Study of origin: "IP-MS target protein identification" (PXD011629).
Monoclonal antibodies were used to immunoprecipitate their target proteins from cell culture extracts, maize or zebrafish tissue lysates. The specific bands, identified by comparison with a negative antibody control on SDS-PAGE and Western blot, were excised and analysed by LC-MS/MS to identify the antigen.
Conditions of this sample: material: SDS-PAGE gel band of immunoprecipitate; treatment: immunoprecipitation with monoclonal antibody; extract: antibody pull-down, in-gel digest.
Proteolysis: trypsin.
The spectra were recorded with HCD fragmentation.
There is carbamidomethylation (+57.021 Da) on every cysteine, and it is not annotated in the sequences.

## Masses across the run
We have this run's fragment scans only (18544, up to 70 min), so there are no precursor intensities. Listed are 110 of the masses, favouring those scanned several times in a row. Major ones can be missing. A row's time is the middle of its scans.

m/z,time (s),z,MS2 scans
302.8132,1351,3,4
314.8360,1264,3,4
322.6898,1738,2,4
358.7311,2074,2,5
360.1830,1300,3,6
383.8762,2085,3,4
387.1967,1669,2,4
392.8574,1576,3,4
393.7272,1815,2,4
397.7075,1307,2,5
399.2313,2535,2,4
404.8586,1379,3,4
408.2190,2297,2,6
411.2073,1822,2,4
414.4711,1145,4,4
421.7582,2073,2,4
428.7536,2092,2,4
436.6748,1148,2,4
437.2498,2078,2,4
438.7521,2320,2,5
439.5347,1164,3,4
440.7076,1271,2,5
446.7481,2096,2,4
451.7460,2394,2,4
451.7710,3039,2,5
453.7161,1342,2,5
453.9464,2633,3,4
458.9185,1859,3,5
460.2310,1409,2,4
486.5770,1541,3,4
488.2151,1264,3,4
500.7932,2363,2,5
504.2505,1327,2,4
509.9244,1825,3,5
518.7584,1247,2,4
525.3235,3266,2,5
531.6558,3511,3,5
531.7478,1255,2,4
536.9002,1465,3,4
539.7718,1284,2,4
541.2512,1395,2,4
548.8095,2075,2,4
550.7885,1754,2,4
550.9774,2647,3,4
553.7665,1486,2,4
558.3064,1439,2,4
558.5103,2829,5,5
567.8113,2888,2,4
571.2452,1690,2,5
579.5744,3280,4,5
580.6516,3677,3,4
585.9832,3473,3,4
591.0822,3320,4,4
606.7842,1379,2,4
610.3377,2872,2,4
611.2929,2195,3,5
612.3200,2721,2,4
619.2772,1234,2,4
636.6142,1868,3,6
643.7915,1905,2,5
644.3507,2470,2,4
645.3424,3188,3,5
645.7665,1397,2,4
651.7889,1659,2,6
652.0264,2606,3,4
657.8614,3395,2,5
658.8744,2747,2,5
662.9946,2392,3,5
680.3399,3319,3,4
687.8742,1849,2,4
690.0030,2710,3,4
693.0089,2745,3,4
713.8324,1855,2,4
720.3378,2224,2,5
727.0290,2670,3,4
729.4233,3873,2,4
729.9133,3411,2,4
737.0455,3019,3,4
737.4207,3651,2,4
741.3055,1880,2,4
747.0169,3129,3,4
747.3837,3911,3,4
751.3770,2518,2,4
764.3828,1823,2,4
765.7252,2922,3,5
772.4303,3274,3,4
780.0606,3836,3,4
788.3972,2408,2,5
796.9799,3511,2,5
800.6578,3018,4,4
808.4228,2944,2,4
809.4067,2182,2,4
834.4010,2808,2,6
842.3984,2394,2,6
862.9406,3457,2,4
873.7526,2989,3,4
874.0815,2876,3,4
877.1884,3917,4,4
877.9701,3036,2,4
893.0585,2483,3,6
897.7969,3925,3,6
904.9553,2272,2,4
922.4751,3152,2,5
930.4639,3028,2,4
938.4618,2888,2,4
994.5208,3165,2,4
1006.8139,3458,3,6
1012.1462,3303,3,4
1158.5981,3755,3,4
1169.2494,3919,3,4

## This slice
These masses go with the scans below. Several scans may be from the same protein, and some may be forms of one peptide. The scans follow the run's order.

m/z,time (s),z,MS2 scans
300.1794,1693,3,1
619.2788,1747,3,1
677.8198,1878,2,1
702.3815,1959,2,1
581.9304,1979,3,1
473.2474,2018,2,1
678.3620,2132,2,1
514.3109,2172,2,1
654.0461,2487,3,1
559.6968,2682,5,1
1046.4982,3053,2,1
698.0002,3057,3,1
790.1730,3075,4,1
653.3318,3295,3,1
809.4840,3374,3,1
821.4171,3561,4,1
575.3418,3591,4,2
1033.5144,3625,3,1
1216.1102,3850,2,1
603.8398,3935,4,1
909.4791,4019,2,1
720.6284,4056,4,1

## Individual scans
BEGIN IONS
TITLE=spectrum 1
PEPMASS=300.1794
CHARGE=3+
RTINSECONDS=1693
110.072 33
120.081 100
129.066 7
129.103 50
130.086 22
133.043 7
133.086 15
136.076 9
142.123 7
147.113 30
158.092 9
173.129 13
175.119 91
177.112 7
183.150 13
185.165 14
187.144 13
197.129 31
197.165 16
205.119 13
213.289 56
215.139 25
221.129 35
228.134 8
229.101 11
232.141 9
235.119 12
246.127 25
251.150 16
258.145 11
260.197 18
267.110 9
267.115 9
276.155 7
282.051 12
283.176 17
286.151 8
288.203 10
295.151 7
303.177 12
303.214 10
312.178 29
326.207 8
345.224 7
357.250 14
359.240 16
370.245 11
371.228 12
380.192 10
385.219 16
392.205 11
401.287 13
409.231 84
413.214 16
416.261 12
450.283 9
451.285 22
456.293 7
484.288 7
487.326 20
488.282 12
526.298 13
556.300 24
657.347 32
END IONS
Plausible peptides:
* KITFPHR, probability 99%
Marked peaks: 120.081 imm F, 175.119 y1, 409.231 y3, 110.072 imm H, 657.347 y5, 312.178 y2, 556.300 y4, 205.119 y3^2, 392.205 y3-17, 158.092 y1-17, 326.207 b3-17, 295.151 y2-17

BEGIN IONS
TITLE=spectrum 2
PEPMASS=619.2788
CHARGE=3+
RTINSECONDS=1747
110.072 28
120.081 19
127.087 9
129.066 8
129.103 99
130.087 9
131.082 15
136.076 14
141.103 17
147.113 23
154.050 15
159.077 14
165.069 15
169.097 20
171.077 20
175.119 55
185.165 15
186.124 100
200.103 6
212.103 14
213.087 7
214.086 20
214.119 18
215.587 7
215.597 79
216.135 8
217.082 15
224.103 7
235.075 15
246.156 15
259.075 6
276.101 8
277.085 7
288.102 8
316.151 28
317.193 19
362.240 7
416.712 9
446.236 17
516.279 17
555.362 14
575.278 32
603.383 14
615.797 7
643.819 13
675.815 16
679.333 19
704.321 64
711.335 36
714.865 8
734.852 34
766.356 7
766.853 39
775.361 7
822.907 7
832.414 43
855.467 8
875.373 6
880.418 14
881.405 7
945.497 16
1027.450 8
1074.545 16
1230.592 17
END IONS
Plausible peptides: unknown

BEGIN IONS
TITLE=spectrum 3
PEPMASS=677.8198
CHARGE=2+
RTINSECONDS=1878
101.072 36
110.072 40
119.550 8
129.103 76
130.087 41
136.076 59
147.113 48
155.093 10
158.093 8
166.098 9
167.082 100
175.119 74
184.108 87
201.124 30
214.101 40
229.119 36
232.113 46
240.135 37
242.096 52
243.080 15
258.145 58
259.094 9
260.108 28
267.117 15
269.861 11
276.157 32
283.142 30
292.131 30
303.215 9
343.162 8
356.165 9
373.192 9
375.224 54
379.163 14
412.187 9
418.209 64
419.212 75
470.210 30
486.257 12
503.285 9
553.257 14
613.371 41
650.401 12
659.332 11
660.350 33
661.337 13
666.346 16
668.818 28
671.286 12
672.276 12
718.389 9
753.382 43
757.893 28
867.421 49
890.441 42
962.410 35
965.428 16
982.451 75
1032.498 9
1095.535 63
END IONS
Plausible peptides:
* QMIDNSYQVEK, probability 99%
Marked peaks: 129.103 y1-18, 982.451 y8, 1095.535 y9, 136.076 imm Y, 258.145 y2-18, 375.224 y3, 242.096 b2-18, 867.421 y7, 147.113 y1, 232.113 a2, 753.382 y6, 130.087 y1-17, 101.072 a1, 229.119 int(ID), 962.410 b8-18, 276.157 y2, 201.124 int(ID-28), 292.131 int(YQ), 470.210 b4-18, 668.818 precursor-18^2, 260.108 b2, 965.428 y8-17, 666.346 y5, 243.080 b2-17, 379.163 int(SYQ), 486.257 y4-17, 671.286 b6-18, 672.276 b6-17, 373.192 b3, 356.165 b3-17, 503.285 y4, 343.162 int(IDN)

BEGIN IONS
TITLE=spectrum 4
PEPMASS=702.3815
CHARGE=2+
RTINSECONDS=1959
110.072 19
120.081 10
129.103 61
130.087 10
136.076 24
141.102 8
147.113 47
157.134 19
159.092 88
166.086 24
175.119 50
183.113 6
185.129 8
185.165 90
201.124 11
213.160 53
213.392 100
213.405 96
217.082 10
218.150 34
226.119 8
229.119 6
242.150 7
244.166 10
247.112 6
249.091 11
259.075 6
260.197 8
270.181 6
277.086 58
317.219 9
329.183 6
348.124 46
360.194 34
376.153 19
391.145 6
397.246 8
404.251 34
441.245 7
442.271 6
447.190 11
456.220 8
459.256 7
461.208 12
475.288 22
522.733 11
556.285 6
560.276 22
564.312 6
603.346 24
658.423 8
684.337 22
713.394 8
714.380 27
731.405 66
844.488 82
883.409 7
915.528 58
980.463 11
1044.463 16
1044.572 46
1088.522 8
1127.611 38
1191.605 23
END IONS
Plausible peptides:
* IVM[Oxidation]EAIQQASVAK, probability 99%
Marked peaks: 185.165 a2, 844.488 y8, 731.405 y7, 129.103 y1-18, 915.528 y9, 277.086 int(M[Oxidation]E), 213.160 b2, 147.113 y1, 1044.572 y10, 348.124 int(M[Oxidation]EA), 1127.611 y11-64, 404.251 y4, 218.150 y2, 360.194 b3, 714.380 y7-17, 603.346 y6, 1191.605 y11, 560.276 b5, 475.288 y5, 157.134 int(AI-28), 376.153 int(VM[Oxidation]E), 461.208 int(M[Oxidation]EAI), 201.124 y2-17, 249.091 int(M[Oxidation]E-28), 447.190 int(VM[Oxidation]EA), 130.087 y1-17, 317.219 y3, 713.394 y7-18, 185.129 int(AI), 441.245 int(AIQQ), 242.150 int(IQ), 247.112 int(VM[Oxidation]), 259.075 int(M[Oxidation]E-18), 329.183 int(ASVA)

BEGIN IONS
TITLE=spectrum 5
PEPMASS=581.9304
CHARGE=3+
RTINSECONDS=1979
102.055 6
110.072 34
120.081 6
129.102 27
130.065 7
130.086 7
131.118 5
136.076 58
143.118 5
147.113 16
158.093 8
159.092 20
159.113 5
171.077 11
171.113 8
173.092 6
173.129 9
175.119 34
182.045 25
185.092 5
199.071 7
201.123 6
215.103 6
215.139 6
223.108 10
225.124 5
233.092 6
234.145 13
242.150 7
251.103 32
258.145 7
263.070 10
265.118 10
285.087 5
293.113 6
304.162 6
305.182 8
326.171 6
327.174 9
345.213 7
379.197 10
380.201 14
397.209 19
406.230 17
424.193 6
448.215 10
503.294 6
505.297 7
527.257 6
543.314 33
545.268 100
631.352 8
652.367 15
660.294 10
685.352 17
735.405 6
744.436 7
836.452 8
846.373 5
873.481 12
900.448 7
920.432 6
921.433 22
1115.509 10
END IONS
Plausible peptides:
* LGGEAHSM[Oxidation]VWDPSGER, probability 90%
Marked peaks: 545.268 y5, 110.072 imm H, 175.119 y1, 159.092 imm W, 448.215 y4, 1115.509 y10-64, 660.294 y6, 171.113 b2, 158.093 y1-17, 102.055 imm E, 304.162 y2, 527.257 y5-18, 846.373 y7, 143.118 a2
Apparently also in the isolation window: DM[Oxidation]TM[Oxidation]FVTASK, 2+, precursor 581.76. Ions: 147.113 y1, 234.145 y2, 263.070 b2, 305.182 y3, 406.230 y4, 505.297 y5, 652.367 y6, 900.448 y8

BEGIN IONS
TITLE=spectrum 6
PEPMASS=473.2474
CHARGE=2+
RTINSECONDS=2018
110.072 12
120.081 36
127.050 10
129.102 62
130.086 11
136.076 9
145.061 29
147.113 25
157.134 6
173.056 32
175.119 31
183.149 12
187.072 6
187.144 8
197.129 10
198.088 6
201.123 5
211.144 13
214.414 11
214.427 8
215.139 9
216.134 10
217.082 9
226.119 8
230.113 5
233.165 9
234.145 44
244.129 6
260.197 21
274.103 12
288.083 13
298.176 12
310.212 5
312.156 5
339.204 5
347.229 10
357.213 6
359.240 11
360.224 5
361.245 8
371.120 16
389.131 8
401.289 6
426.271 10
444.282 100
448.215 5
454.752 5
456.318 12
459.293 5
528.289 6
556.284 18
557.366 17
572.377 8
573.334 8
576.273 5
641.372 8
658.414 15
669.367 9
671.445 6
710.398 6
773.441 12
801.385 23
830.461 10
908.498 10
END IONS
Plausible peptides:
* N[Deamidated]GDTLPLSK, probability 99%
Marked peaks: 444.282 y4, 129.102 y1-18, 234.145 y2, 173.056 b2, 145.061 a2, 147.113 y1, 557.366 y5, 371.120 b4-18, 658.414 y6, 288.083 b3, 211.144 int(LP), 298.176 int(PLS), 183.149 int(LP-28), 274.103 int(GDT), 773.441 y7, 130.086 y1-17, 197.129 int(TL-18), 347.229 y3, 216.134 y2-18, 830.461 y8, 426.271 y4-18, 215.139 int(TL), 217.082 int(DT), 389.131 b4, 187.144 int(TL-28), 201.123 int(LS)

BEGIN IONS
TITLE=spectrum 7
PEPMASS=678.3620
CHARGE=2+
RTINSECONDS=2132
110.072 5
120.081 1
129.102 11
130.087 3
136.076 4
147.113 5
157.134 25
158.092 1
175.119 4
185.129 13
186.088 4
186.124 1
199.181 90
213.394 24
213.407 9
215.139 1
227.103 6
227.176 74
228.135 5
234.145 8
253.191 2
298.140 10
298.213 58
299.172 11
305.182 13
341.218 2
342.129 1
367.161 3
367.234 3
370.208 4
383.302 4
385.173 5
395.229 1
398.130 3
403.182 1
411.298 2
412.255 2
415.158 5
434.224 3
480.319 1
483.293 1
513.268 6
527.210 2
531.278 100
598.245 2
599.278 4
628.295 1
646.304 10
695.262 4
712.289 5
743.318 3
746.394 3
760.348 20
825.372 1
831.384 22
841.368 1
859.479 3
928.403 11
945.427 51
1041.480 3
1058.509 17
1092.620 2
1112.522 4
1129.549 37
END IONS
Plausible peptides:
* LIAINANDPEASK, probability 99%
Marked peaks: 531.278 y5, 199.181 a2, 227.176 b2, 298.213 b3, 945.427 y9, 1129.549 y11, 157.134 int(IA-28), 831.384 y8, 760.348 y7, 1058.509 y10, 305.182 y3, 185.129 int(IA), 299.172 int(AIN), 129.102 y1-18, 928.403 y9-17, 646.304 y6, 298.140 int(PEA), 234.145 y2, 513.268 y5-18, 227.103 int(PE), 228.135 int(IN), 385.173 int(PEAS), 415.158 int(NAND), 147.113 y1, 1112.522 y11-17, 370.208 int(AINA), 383.302 a4, 186.088 int(NA), 434.224 y4, 743.318 y7-17, 130.087 y1-17, 1041.480 y10-17, 412.255 int(IAIN), 411.298 b4, 628.295 y6-18, 342.129 int(DPE), 158.092 int(NA-28)

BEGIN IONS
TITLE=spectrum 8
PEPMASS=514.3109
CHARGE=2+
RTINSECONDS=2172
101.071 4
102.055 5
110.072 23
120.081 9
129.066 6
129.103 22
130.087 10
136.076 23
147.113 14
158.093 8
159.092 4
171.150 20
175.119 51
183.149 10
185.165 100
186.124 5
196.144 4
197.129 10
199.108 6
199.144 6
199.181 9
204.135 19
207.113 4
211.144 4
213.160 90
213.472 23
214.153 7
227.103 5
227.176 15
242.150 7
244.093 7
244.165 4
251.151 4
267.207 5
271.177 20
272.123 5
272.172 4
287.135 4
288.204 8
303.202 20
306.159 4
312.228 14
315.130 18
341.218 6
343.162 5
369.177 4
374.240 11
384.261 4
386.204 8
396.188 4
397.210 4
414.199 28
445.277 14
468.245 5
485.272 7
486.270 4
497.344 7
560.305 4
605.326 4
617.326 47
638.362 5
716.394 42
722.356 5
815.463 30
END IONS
Plausible peptides:
* VLVVGDAAVGK, probability 99%
Marked peaks: 185.165 a2, 213.160 b2, 617.326 y7, 716.394 y8, 815.463 y9, 129.103 y1-18, 303.202 y3, 171.150 int(VV-28), 204.135 y2, 315.130 int(GDAA), 147.113 y1, 312.228 b3, 445.277 y5, 374.240 y4, 130.087 y1-17, 242.150 int(AAV), 244.093 int(GDA), 199.144 int(VV), 186.124 y2-18, 272.123 int(VGD), 343.162 int(VGDA), 560.305 y6

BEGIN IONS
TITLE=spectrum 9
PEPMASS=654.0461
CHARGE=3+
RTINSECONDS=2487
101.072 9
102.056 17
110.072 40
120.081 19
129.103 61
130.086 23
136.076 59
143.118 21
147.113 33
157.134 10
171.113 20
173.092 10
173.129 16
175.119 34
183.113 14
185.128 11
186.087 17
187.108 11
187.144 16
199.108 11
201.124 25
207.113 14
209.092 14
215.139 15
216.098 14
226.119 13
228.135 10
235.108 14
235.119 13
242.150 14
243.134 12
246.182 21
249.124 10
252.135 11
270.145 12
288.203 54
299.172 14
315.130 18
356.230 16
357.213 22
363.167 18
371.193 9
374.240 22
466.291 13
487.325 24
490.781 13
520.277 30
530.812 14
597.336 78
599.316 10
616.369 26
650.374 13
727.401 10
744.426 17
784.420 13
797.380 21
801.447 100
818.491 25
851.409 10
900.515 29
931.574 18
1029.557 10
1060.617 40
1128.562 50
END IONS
Plausible peptides:
* IKHPTALGLEVGQEIQVK, probability 99%
Marked peaks: 801.447 y7, 129.103 y1-18, 1060.617 b10, 110.072 imm H, 147.113 y1, 900.515 y8, 616.369 y5, 818.491 b8, 487.325 y4, 130.086 y1-17, 374.240 y3, 357.213 y3-17, 246.182 y2, 931.574 b9, 315.130 int(GQE), 744.426 y6, 102.056 imm E, 356.230 y3-18, 242.150 int(ALG), 530.812 b10^2, 466.291 b9^2, 784.420 y7-17, 270.145 int(PTA), 252.135 int(PTA-18), 1029.557 y9, 727.401 y6-17, 101.072 imm Q, 371.193 int(QEI)

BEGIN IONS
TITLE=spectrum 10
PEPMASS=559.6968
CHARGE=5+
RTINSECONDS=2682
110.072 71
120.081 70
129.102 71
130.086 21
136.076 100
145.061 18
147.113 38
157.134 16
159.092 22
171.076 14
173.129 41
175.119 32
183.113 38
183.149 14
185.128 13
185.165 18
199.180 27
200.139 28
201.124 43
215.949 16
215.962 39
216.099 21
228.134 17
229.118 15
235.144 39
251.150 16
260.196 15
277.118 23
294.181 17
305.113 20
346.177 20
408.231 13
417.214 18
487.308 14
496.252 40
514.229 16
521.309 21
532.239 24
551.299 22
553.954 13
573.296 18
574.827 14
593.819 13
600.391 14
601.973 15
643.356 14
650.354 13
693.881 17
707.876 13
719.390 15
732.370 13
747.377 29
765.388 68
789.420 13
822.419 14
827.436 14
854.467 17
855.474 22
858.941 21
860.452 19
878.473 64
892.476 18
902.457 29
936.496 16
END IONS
Plausible peptides:
* TVAHSPTALISGGTDTHLVFRPLM[Oxidation]EK, probability 99%
Marked peaks: 129.102 y1-18, 110.072 imm H, 120.081 imm F, 765.388 b8, 878.473 b9, 201.124 b2, 173.129 a2, 496.252 b5, 183.113 b2-18, 147.113 y1, 747.377 b8-18, 902.457 y16^2, 130.086 y1-17, 858.941 y15^2, 216.099 int(GGT), 145.061 int(SG), 693.881 y11^2, 936.496 y7, 157.134 int(AL-28), 251.150 int(HL), 601.973 y16^3, 643.356 y10^2, 574.827 y9^2, 553.954 y14^3, 789.420 y6, 185.128 int(AL)

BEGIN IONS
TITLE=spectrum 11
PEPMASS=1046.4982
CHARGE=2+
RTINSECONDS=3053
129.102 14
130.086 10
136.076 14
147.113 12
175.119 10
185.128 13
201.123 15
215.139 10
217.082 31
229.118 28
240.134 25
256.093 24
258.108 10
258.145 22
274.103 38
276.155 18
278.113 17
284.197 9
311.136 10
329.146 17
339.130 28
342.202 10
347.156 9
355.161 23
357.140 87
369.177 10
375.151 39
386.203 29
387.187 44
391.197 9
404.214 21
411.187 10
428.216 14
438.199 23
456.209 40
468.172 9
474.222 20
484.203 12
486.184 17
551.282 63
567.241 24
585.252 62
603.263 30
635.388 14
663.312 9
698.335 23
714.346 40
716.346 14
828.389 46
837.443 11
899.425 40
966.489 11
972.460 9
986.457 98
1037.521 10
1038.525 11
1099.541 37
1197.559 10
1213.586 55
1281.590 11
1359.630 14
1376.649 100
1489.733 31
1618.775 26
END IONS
Plausible peptides:
* TDGTVEIYNLSANYFQEK, probability 99%
Marked peaks: 1376.649 y11, 986.457 y8, 357.140 b4-18, 551.282 y4, 585.252 b6-18, 1213.586 y10, 828.389 y6, 387.187 y3-17, 456.209 b5-18, 899.425 y7, 714.346 y5, 375.151 b4, 274.103 b3, 1099.541 y9, 1489.733 y12, 217.082 b2, 603.263 b6, 386.203 y3-18, 229.118 int(VE), 1618.775 y13, 256.093 b3-18, 698.335 b7-18, 258.145 y2-18, 404.214 y3, 474.222 b5, 276.155 y2, 278.113 int(YN), 201.123 int(TV), 136.076 imm Y, 1359.630 y11-17, 129.102 y1-18, 716.346 b7, 147.113 y1, 342.202 int(VEI), 130.086 y1-17, 258.108 int(QE), 391.197 int(IYN), 347.156 a4
Apparently also in the isolation window: ALVLDCHYPEDEVGQEDEAESDIFSIR, 3+, precursor 1046.14. Ions: 175.119 y1, 185.128 b2, 284.197 b3, 635.388 y5, 837.443 y7, 966.489 y8, 972.460 b8, 1037.521 y9, 1281.590 y11

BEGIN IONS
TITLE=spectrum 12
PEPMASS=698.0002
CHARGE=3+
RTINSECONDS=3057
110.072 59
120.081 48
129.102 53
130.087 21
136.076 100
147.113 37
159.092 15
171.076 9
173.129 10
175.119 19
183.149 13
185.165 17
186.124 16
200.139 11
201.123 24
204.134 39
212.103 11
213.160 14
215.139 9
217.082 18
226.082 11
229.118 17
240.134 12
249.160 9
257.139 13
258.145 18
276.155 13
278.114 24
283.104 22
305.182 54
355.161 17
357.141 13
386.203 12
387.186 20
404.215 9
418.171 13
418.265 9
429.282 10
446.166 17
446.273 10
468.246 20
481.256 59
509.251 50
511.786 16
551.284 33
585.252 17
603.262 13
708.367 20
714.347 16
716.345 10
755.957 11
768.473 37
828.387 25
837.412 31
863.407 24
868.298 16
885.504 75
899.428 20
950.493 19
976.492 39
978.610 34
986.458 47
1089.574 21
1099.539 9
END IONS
The same neutral mass as scan 11, at another charge and at about the same time. The peaks in common include scan 11's y2, y3, y4, y5, y6, y7, y8 and y9.
Plausible peptides:
* TDGTVEIYNLSANYFQEK, probability 99%
Marked peaks: 136.076 imm Y, 129.102 y1-18, 120.081 imm F, 986.458 y8, 147.113 y1, 551.284 y4, 828.387 y6, 130.087 y1-17, 899.428 y7, 387.186 y3-17, 217.082 b2, 258.145 y2-18, 585.252 b6-18, 714.347 y5, 357.141 b4-18, 276.155 y2, 603.262 b6, 386.203 y3-18, 716.345 b7, 404.215 y3, 1099.539 y9

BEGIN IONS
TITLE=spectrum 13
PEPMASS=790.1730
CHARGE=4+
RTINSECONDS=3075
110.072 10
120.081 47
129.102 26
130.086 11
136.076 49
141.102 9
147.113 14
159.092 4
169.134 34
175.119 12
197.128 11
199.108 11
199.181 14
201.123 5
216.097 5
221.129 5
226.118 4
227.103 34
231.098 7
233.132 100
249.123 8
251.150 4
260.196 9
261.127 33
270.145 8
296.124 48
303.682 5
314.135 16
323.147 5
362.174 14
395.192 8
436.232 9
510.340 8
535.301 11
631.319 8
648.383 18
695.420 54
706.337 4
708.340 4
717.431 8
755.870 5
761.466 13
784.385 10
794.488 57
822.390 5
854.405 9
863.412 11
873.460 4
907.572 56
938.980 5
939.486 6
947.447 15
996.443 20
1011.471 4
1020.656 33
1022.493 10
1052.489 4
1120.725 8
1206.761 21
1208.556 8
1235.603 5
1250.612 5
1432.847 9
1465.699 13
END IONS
Plausible peptides:
* M[Oxidation]ITEGGVSINHQQVTNPESVLIVGQHILK, probability 90%
Marked peaks: 233.132 a2, 794.488 y7, 907.572 y8, 695.420 y6, 296.124 int(PES-18), 227.103 int(PE), 261.127 b2, 1020.656 y9, 129.102 y1-18, 1206.761 y11, 314.135 int(PES), 147.113 y1, 362.174 b3, 199.108 int(PE-28), 197.128 b2-64, 130.086 y1-17, 863.412 b16^2, 110.072 imm H, 260.196 y2, 854.405 b16-18^2, 1432.847 y13, 436.232 int(GQHI), 510.340 y4, 231.098 int(TE), 323.147 int(GQH), 755.870 b14^2, 201.123 int(SI), 216.097 int(TN), 706.337 b13^2, 1011.471 b19-17^2, 251.150 int(HI)
Apparently also in the isolation window: KPGADLSDYFNYGFNEDTWK, 3+, precursor 789.69. Ions: 784.385 b8, 947.447 b9, 996.443 y8, 1208.556 b11

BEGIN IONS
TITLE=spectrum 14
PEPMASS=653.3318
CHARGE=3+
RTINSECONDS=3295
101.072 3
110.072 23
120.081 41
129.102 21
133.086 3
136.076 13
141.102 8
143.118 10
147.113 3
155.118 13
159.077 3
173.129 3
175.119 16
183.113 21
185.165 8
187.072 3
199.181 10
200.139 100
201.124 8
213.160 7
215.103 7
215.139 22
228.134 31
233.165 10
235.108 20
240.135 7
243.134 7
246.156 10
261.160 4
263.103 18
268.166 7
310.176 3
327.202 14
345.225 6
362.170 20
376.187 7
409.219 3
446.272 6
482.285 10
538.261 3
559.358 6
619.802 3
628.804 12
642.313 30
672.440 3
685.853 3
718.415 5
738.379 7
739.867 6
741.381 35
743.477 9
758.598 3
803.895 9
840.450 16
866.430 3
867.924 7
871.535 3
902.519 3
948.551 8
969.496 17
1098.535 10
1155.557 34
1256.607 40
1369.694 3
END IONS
Plausible peptides:
* NLVDFLTGEEVVCHVAR, probability 99%
Marked peaks: 200.139 a2, 120.081 imm F, 1256.607 y11, 741.381 y6, 1155.557 y10, 228.134 b2, 642.313 y5, 110.072 imm H, 215.139 int(LT), 362.170 int(VDF), 235.108 int(DF-28), 263.103 int(DF), 969.496 y8, 175.119 y1, 840.450 y7, 327.202 b3, 628.804 y11^2, 482.285 y4, 246.156 y2, 233.165 int(FL-28), 1098.535 y9, 185.165 int(LV-28), 215.103 int(VD), 213.160 int(LV), 376.187 int(DFL), 345.225 y3, 261.160 int(FL), 159.077 int(TG), 310.176 b3-17, 1369.694 y12, 187.072 int(GE), 619.802 y11-18^2

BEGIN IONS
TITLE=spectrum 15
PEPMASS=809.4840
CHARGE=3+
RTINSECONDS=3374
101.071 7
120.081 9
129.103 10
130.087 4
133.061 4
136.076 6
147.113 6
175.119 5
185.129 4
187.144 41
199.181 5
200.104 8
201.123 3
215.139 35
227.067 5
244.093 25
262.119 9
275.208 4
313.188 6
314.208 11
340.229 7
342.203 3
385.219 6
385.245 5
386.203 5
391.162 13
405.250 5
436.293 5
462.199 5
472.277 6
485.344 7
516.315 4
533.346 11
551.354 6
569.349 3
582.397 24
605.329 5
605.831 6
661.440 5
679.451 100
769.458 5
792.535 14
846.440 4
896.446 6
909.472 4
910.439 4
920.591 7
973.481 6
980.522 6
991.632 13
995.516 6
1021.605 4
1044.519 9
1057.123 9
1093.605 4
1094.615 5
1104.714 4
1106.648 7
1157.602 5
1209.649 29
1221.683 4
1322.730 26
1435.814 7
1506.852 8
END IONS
Plausible peptides:
* TLVAVERPLDDIIAQLPPPIKK, probability 99%
Marked peaks: 679.451 y6, 187.144 a2, 215.139 b2, 1209.649 b11, 1322.730 b12, 582.397 y5, 792.535 y7, 991.632 y9, 533.346 int(PPPIK), 314.208 b3, 129.103 y1-18, 1057.123 y19^2, 1506.852 b14, 200.104 int(AQ), 485.344 y4, 920.591 y8, 101.071 imm Q, 340.229 y6^2, 1106.648 y20^2, 1435.814 b13, 385.219 int(VER), 147.113 y1, 313.188 int(IAQ), 605.831 b11^2 13C, 769.458 b7, 405.250 int(LPPP), 436.293 int(PPIK), 605.329 b11^2, 385.245 b4, 1094.615 b10, 130.087 y1-17, 1104.714 y10, 185.129 int(IA), 1021.605 y18^2, 275.208 y2, 342.203 int(DII)
Apparently also in the isolation window: DQFALAM[Oxidation]YFIQQK, 2+, precursor 809.90. Ions: 244.093 b2, 391.162 b3, 462.199 b4, 516.315 y4, 973.481 y7, 1044.519 y8, 1157.602 y9

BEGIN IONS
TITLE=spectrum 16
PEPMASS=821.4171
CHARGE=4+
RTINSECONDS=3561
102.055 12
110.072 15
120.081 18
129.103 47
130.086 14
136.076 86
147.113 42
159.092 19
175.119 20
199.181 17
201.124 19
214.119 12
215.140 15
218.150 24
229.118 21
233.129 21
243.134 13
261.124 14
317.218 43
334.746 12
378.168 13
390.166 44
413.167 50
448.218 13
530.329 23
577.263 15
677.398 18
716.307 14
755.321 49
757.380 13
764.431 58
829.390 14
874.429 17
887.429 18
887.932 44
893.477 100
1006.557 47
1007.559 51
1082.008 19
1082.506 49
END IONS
Plausible peptides:
* LDTEEQLKEKFPEADPYEIIESFNVVAK at M+1, probability 90%
Marked peaks: 893.477 y8, 136.076 imm Y, 764.431 y7, 1007.559 y9 13C, 413.167 int(PEAD), 1082.506 b18^2 13C, 129.103 y1-18, 1006.557 y9, 887.932 b15^2 13C, 390.166 int(PYE), 317.218 y3, 147.113 y1, 218.150 y2, 530.329 y5, 229.118 b2, 233.129 int(PY-28), 1082.008 b18^2, 201.124 a2, 120.081 imm F, 887.429 b15^2, 677.398 y6, 215.140 int(EI-28), 261.124 int(PY), 716.307 b6, 130.086 y1-17, 829.390 b7, 243.134 int(EI), 448.218 int(SFNV), 214.119 int(NV), 102.055 imm E

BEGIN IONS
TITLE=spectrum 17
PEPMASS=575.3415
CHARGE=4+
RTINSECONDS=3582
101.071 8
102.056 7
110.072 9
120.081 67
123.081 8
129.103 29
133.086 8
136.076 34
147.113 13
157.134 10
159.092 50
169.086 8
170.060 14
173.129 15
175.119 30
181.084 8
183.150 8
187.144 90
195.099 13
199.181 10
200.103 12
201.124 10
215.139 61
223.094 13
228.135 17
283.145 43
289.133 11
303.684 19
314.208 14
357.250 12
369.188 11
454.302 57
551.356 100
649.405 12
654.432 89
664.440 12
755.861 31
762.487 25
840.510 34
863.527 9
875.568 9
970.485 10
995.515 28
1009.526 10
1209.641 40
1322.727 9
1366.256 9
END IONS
Compared with scan 15, this peptide measures about 128.09 Da lighter. Shared peaks include that scan's b2, b3, b11, b12 and y1. Shifted by that mass: scan 15's y4 to 357.250 (y3 here), y5 to 454.302 (y4 here), y6 to 551.356 (y5 here), y7 to 664.440 (y6 here), y9 to 863.527 (y8 here).
Plausible peptides:
* TLVAVERPLDDIIAQLPPPIK, probability 99%
Marked peaks: 551.356 y5, 187.144 a2, 215.139 b2, 454.302 y4, 1209.641 b11, 129.103 y1-18, 314.208 b3, 147.113 y1, 357.250 y3, 664.440 y6, 1322.727 b12, 863.527 y8, 101.071 imm Q, 102.056 imm E

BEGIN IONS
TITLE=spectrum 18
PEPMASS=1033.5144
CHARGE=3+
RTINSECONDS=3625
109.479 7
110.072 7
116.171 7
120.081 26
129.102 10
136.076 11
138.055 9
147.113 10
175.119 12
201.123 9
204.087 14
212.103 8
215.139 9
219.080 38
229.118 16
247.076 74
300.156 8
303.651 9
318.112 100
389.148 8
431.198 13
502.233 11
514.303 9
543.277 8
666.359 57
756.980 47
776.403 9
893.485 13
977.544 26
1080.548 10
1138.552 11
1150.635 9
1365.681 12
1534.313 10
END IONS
Plausible peptides: no reliable match

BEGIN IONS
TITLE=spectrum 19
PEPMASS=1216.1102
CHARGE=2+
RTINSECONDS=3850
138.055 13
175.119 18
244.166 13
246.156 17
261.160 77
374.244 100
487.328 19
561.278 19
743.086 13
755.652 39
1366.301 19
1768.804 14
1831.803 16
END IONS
Plausible peptides:
* LFLIIANTM[Oxidation]AFQNDVYEWAR, probability 90%
Marked peaks: 374.244 b3, 261.160 b2, 487.328 b4, 561.278 y4, 175.119 y1, 246.156 y2, 1831.803 y15

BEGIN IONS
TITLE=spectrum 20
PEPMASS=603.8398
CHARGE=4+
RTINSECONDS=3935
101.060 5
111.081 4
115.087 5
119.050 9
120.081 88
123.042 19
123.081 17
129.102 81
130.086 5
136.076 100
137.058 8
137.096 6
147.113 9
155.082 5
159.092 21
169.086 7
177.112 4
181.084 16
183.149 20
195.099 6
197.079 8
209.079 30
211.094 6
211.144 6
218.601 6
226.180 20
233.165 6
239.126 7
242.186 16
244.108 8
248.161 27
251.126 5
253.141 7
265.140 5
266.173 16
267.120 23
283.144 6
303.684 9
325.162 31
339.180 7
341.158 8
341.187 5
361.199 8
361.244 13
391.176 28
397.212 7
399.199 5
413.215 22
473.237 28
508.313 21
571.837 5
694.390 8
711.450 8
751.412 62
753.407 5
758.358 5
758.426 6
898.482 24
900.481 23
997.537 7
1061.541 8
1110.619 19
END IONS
Plausible peptides:
* LKPGLEKDFLPLYFGWFLTK, probability 90%
Marked peaks: 136.076 imm Y, 120.081 imm F, 129.102 y1-18, 751.412 y6, 391.176 int(FGW), 473.237 int(DFLP), 248.161 y2, 898.482 y7, 508.313 y4, 159.092 imm W, 183.149 int(LP-28), 242.186 b2, 361.244 y3, 147.113 y1, 694.390 y5, 244.108 int(GW), 1061.541 y8, 211.144 int(LP), 130.086 y1-17, 155.082 int(PG)

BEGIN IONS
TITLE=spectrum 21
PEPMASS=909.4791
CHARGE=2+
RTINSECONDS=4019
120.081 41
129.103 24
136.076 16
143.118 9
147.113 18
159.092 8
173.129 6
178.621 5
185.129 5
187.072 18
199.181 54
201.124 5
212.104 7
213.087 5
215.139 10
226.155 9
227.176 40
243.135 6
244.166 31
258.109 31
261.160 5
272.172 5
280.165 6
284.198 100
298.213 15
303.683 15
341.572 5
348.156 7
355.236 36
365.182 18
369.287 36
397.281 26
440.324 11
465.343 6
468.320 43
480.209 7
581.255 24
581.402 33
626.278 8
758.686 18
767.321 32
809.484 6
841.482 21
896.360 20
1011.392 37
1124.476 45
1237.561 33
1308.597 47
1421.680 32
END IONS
Plausible peptides:
* ILGILALIDEGETDW[Dioxidation]K, probability 90%
Marked peaks: 284.198 b3, 199.181 a2, 1308.597 y11, 1124.476 y9, 227.176 b2, 1011.392 y8, 355.236 int(GILA), 369.287 a4, 1237.561 y10, 581.402 b6, 1421.680 y12, 767.321 y6, 397.281 b4, 129.103 y1-18, 581.255 y4, 896.360 y7, 365.182 y2, 147.113 y1, 187.072 int(EG), 298.213 int(ILA), 159.092 imm W, 348.156 y2-17, 480.209 y3, 185.129 int(LA)

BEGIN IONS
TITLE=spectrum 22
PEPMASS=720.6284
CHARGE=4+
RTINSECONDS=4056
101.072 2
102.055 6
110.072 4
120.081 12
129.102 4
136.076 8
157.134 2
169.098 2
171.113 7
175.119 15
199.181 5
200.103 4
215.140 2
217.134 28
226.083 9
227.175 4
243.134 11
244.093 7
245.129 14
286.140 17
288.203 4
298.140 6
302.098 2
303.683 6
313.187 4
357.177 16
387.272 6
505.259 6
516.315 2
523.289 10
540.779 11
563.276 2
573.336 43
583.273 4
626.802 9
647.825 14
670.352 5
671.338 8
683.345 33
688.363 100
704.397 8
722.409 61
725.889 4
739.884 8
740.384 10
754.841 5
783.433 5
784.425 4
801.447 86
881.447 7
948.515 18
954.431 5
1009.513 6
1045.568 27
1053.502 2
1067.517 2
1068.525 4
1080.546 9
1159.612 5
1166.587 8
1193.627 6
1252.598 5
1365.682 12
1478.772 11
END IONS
Plausible peptides:
* LNHVRYEPGADLHALLASSVAKNTM[Oxidation]R, probability 90%
Marked peaks: 683.345 b12^2, 175.119 y1, 1365.682 b12, 540.779 y10^2, 626.802 b11^2, 1080.546 y10, 136.076 imm Y, 505.259 b8^2, 1009.513 b8, 1193.627 y11, 102.055 imm E, 1252.598 b11, 783.433 b6, 110.072 imm H
Apparently also in the isolation window: LGDPAEYAHLVQAIIENPFLNGEVIR, 4+, precursor 720.38. Ions: 171.113 b2, 286.140 b3, 288.203 y2, 387.272 y3, 573.336 y5, 954.431 b9

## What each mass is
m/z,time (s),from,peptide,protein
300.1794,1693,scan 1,KITFPHR,UTP4
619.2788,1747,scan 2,unlabelled,-
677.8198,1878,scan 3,QMIDNSYQVEK,CHI3L2
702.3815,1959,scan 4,IVM[Oxidation]EAIQQASVAK,PNPT1
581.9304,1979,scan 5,LGGEAHSM[Oxidation]VWDPSGER,AAAS
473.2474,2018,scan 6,N[Deamidated]GDTLPLSK,UTP4
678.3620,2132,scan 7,LIAINANDPEASK,PPA2
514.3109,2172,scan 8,VLVVGDAAVGK,RAB29
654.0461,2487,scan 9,IKHPTALGLEVGQEIQVK,PNPT1
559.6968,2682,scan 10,TVAHSPTALISGGTDTHLVFRPLM[Oxidation]EK,UTP4
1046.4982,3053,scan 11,TDGTVEIYNLSANYFQEK,UTP4
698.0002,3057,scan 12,TDGTVEIYNLSANYFQEK,UTP4
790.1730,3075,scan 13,M[Oxidation]ITEGGVSINHQQVTNPESVLIVGQHILK,YARS2
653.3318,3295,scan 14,NLVDFLTGEEVVCHVAR,MRPL44
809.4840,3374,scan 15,TLVAVERPLDDIIAQLPPPIKK,UTP4
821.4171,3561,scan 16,LDTEEQLKEKFPEADPYEIIESFNVVAK at M+1,PNPT1
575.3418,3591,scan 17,TLVAVERPLDDIIAQLPPPIK,UTP4
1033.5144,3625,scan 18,unlabelled,-
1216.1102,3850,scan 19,LFLIIANTM[Oxidation]AFQNDVYEWAR,SCD
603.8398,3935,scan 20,LKPGLEKDFLPLYFGWFLTK,CNP
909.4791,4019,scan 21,ILGILALIDEGETDW[Dioxidation]K,PPA2
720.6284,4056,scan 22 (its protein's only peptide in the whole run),LNHVRYEPGADLHALLASSVAKNTM[Oxidation]R,ATP-dependent DNA helicase (A0A3L6EP42) (rests on one peptide)

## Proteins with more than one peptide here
- Scans 1, 6, 10, 11, 12, 15 and 17: 6 peptides of U3 small nucleolar RNA-associated protein 4 homolog (UTP4, Q969X6, Homo sapiens). These scans cover residues 36-53, 292-317, 329-335, 369-377 and 660-681 of its 686 residues.
- Scans 4, 9 and 16: 3 peptides of Polyribonucleotide nucleotidyltransferase 1, mitochondrial (PNPT1, Q8TCS8, Homo sapiens). These scans cover residues 318-345, 570-582 and 717-734 of its 783 residues.
- Scans 7 and 21: 2 peptides of Inorganic pyrophosphatase 2, mitochondrial (PPA2, Q9H2U2, Homo sapiens). These scans cover residues 188-216 of its 334 residues.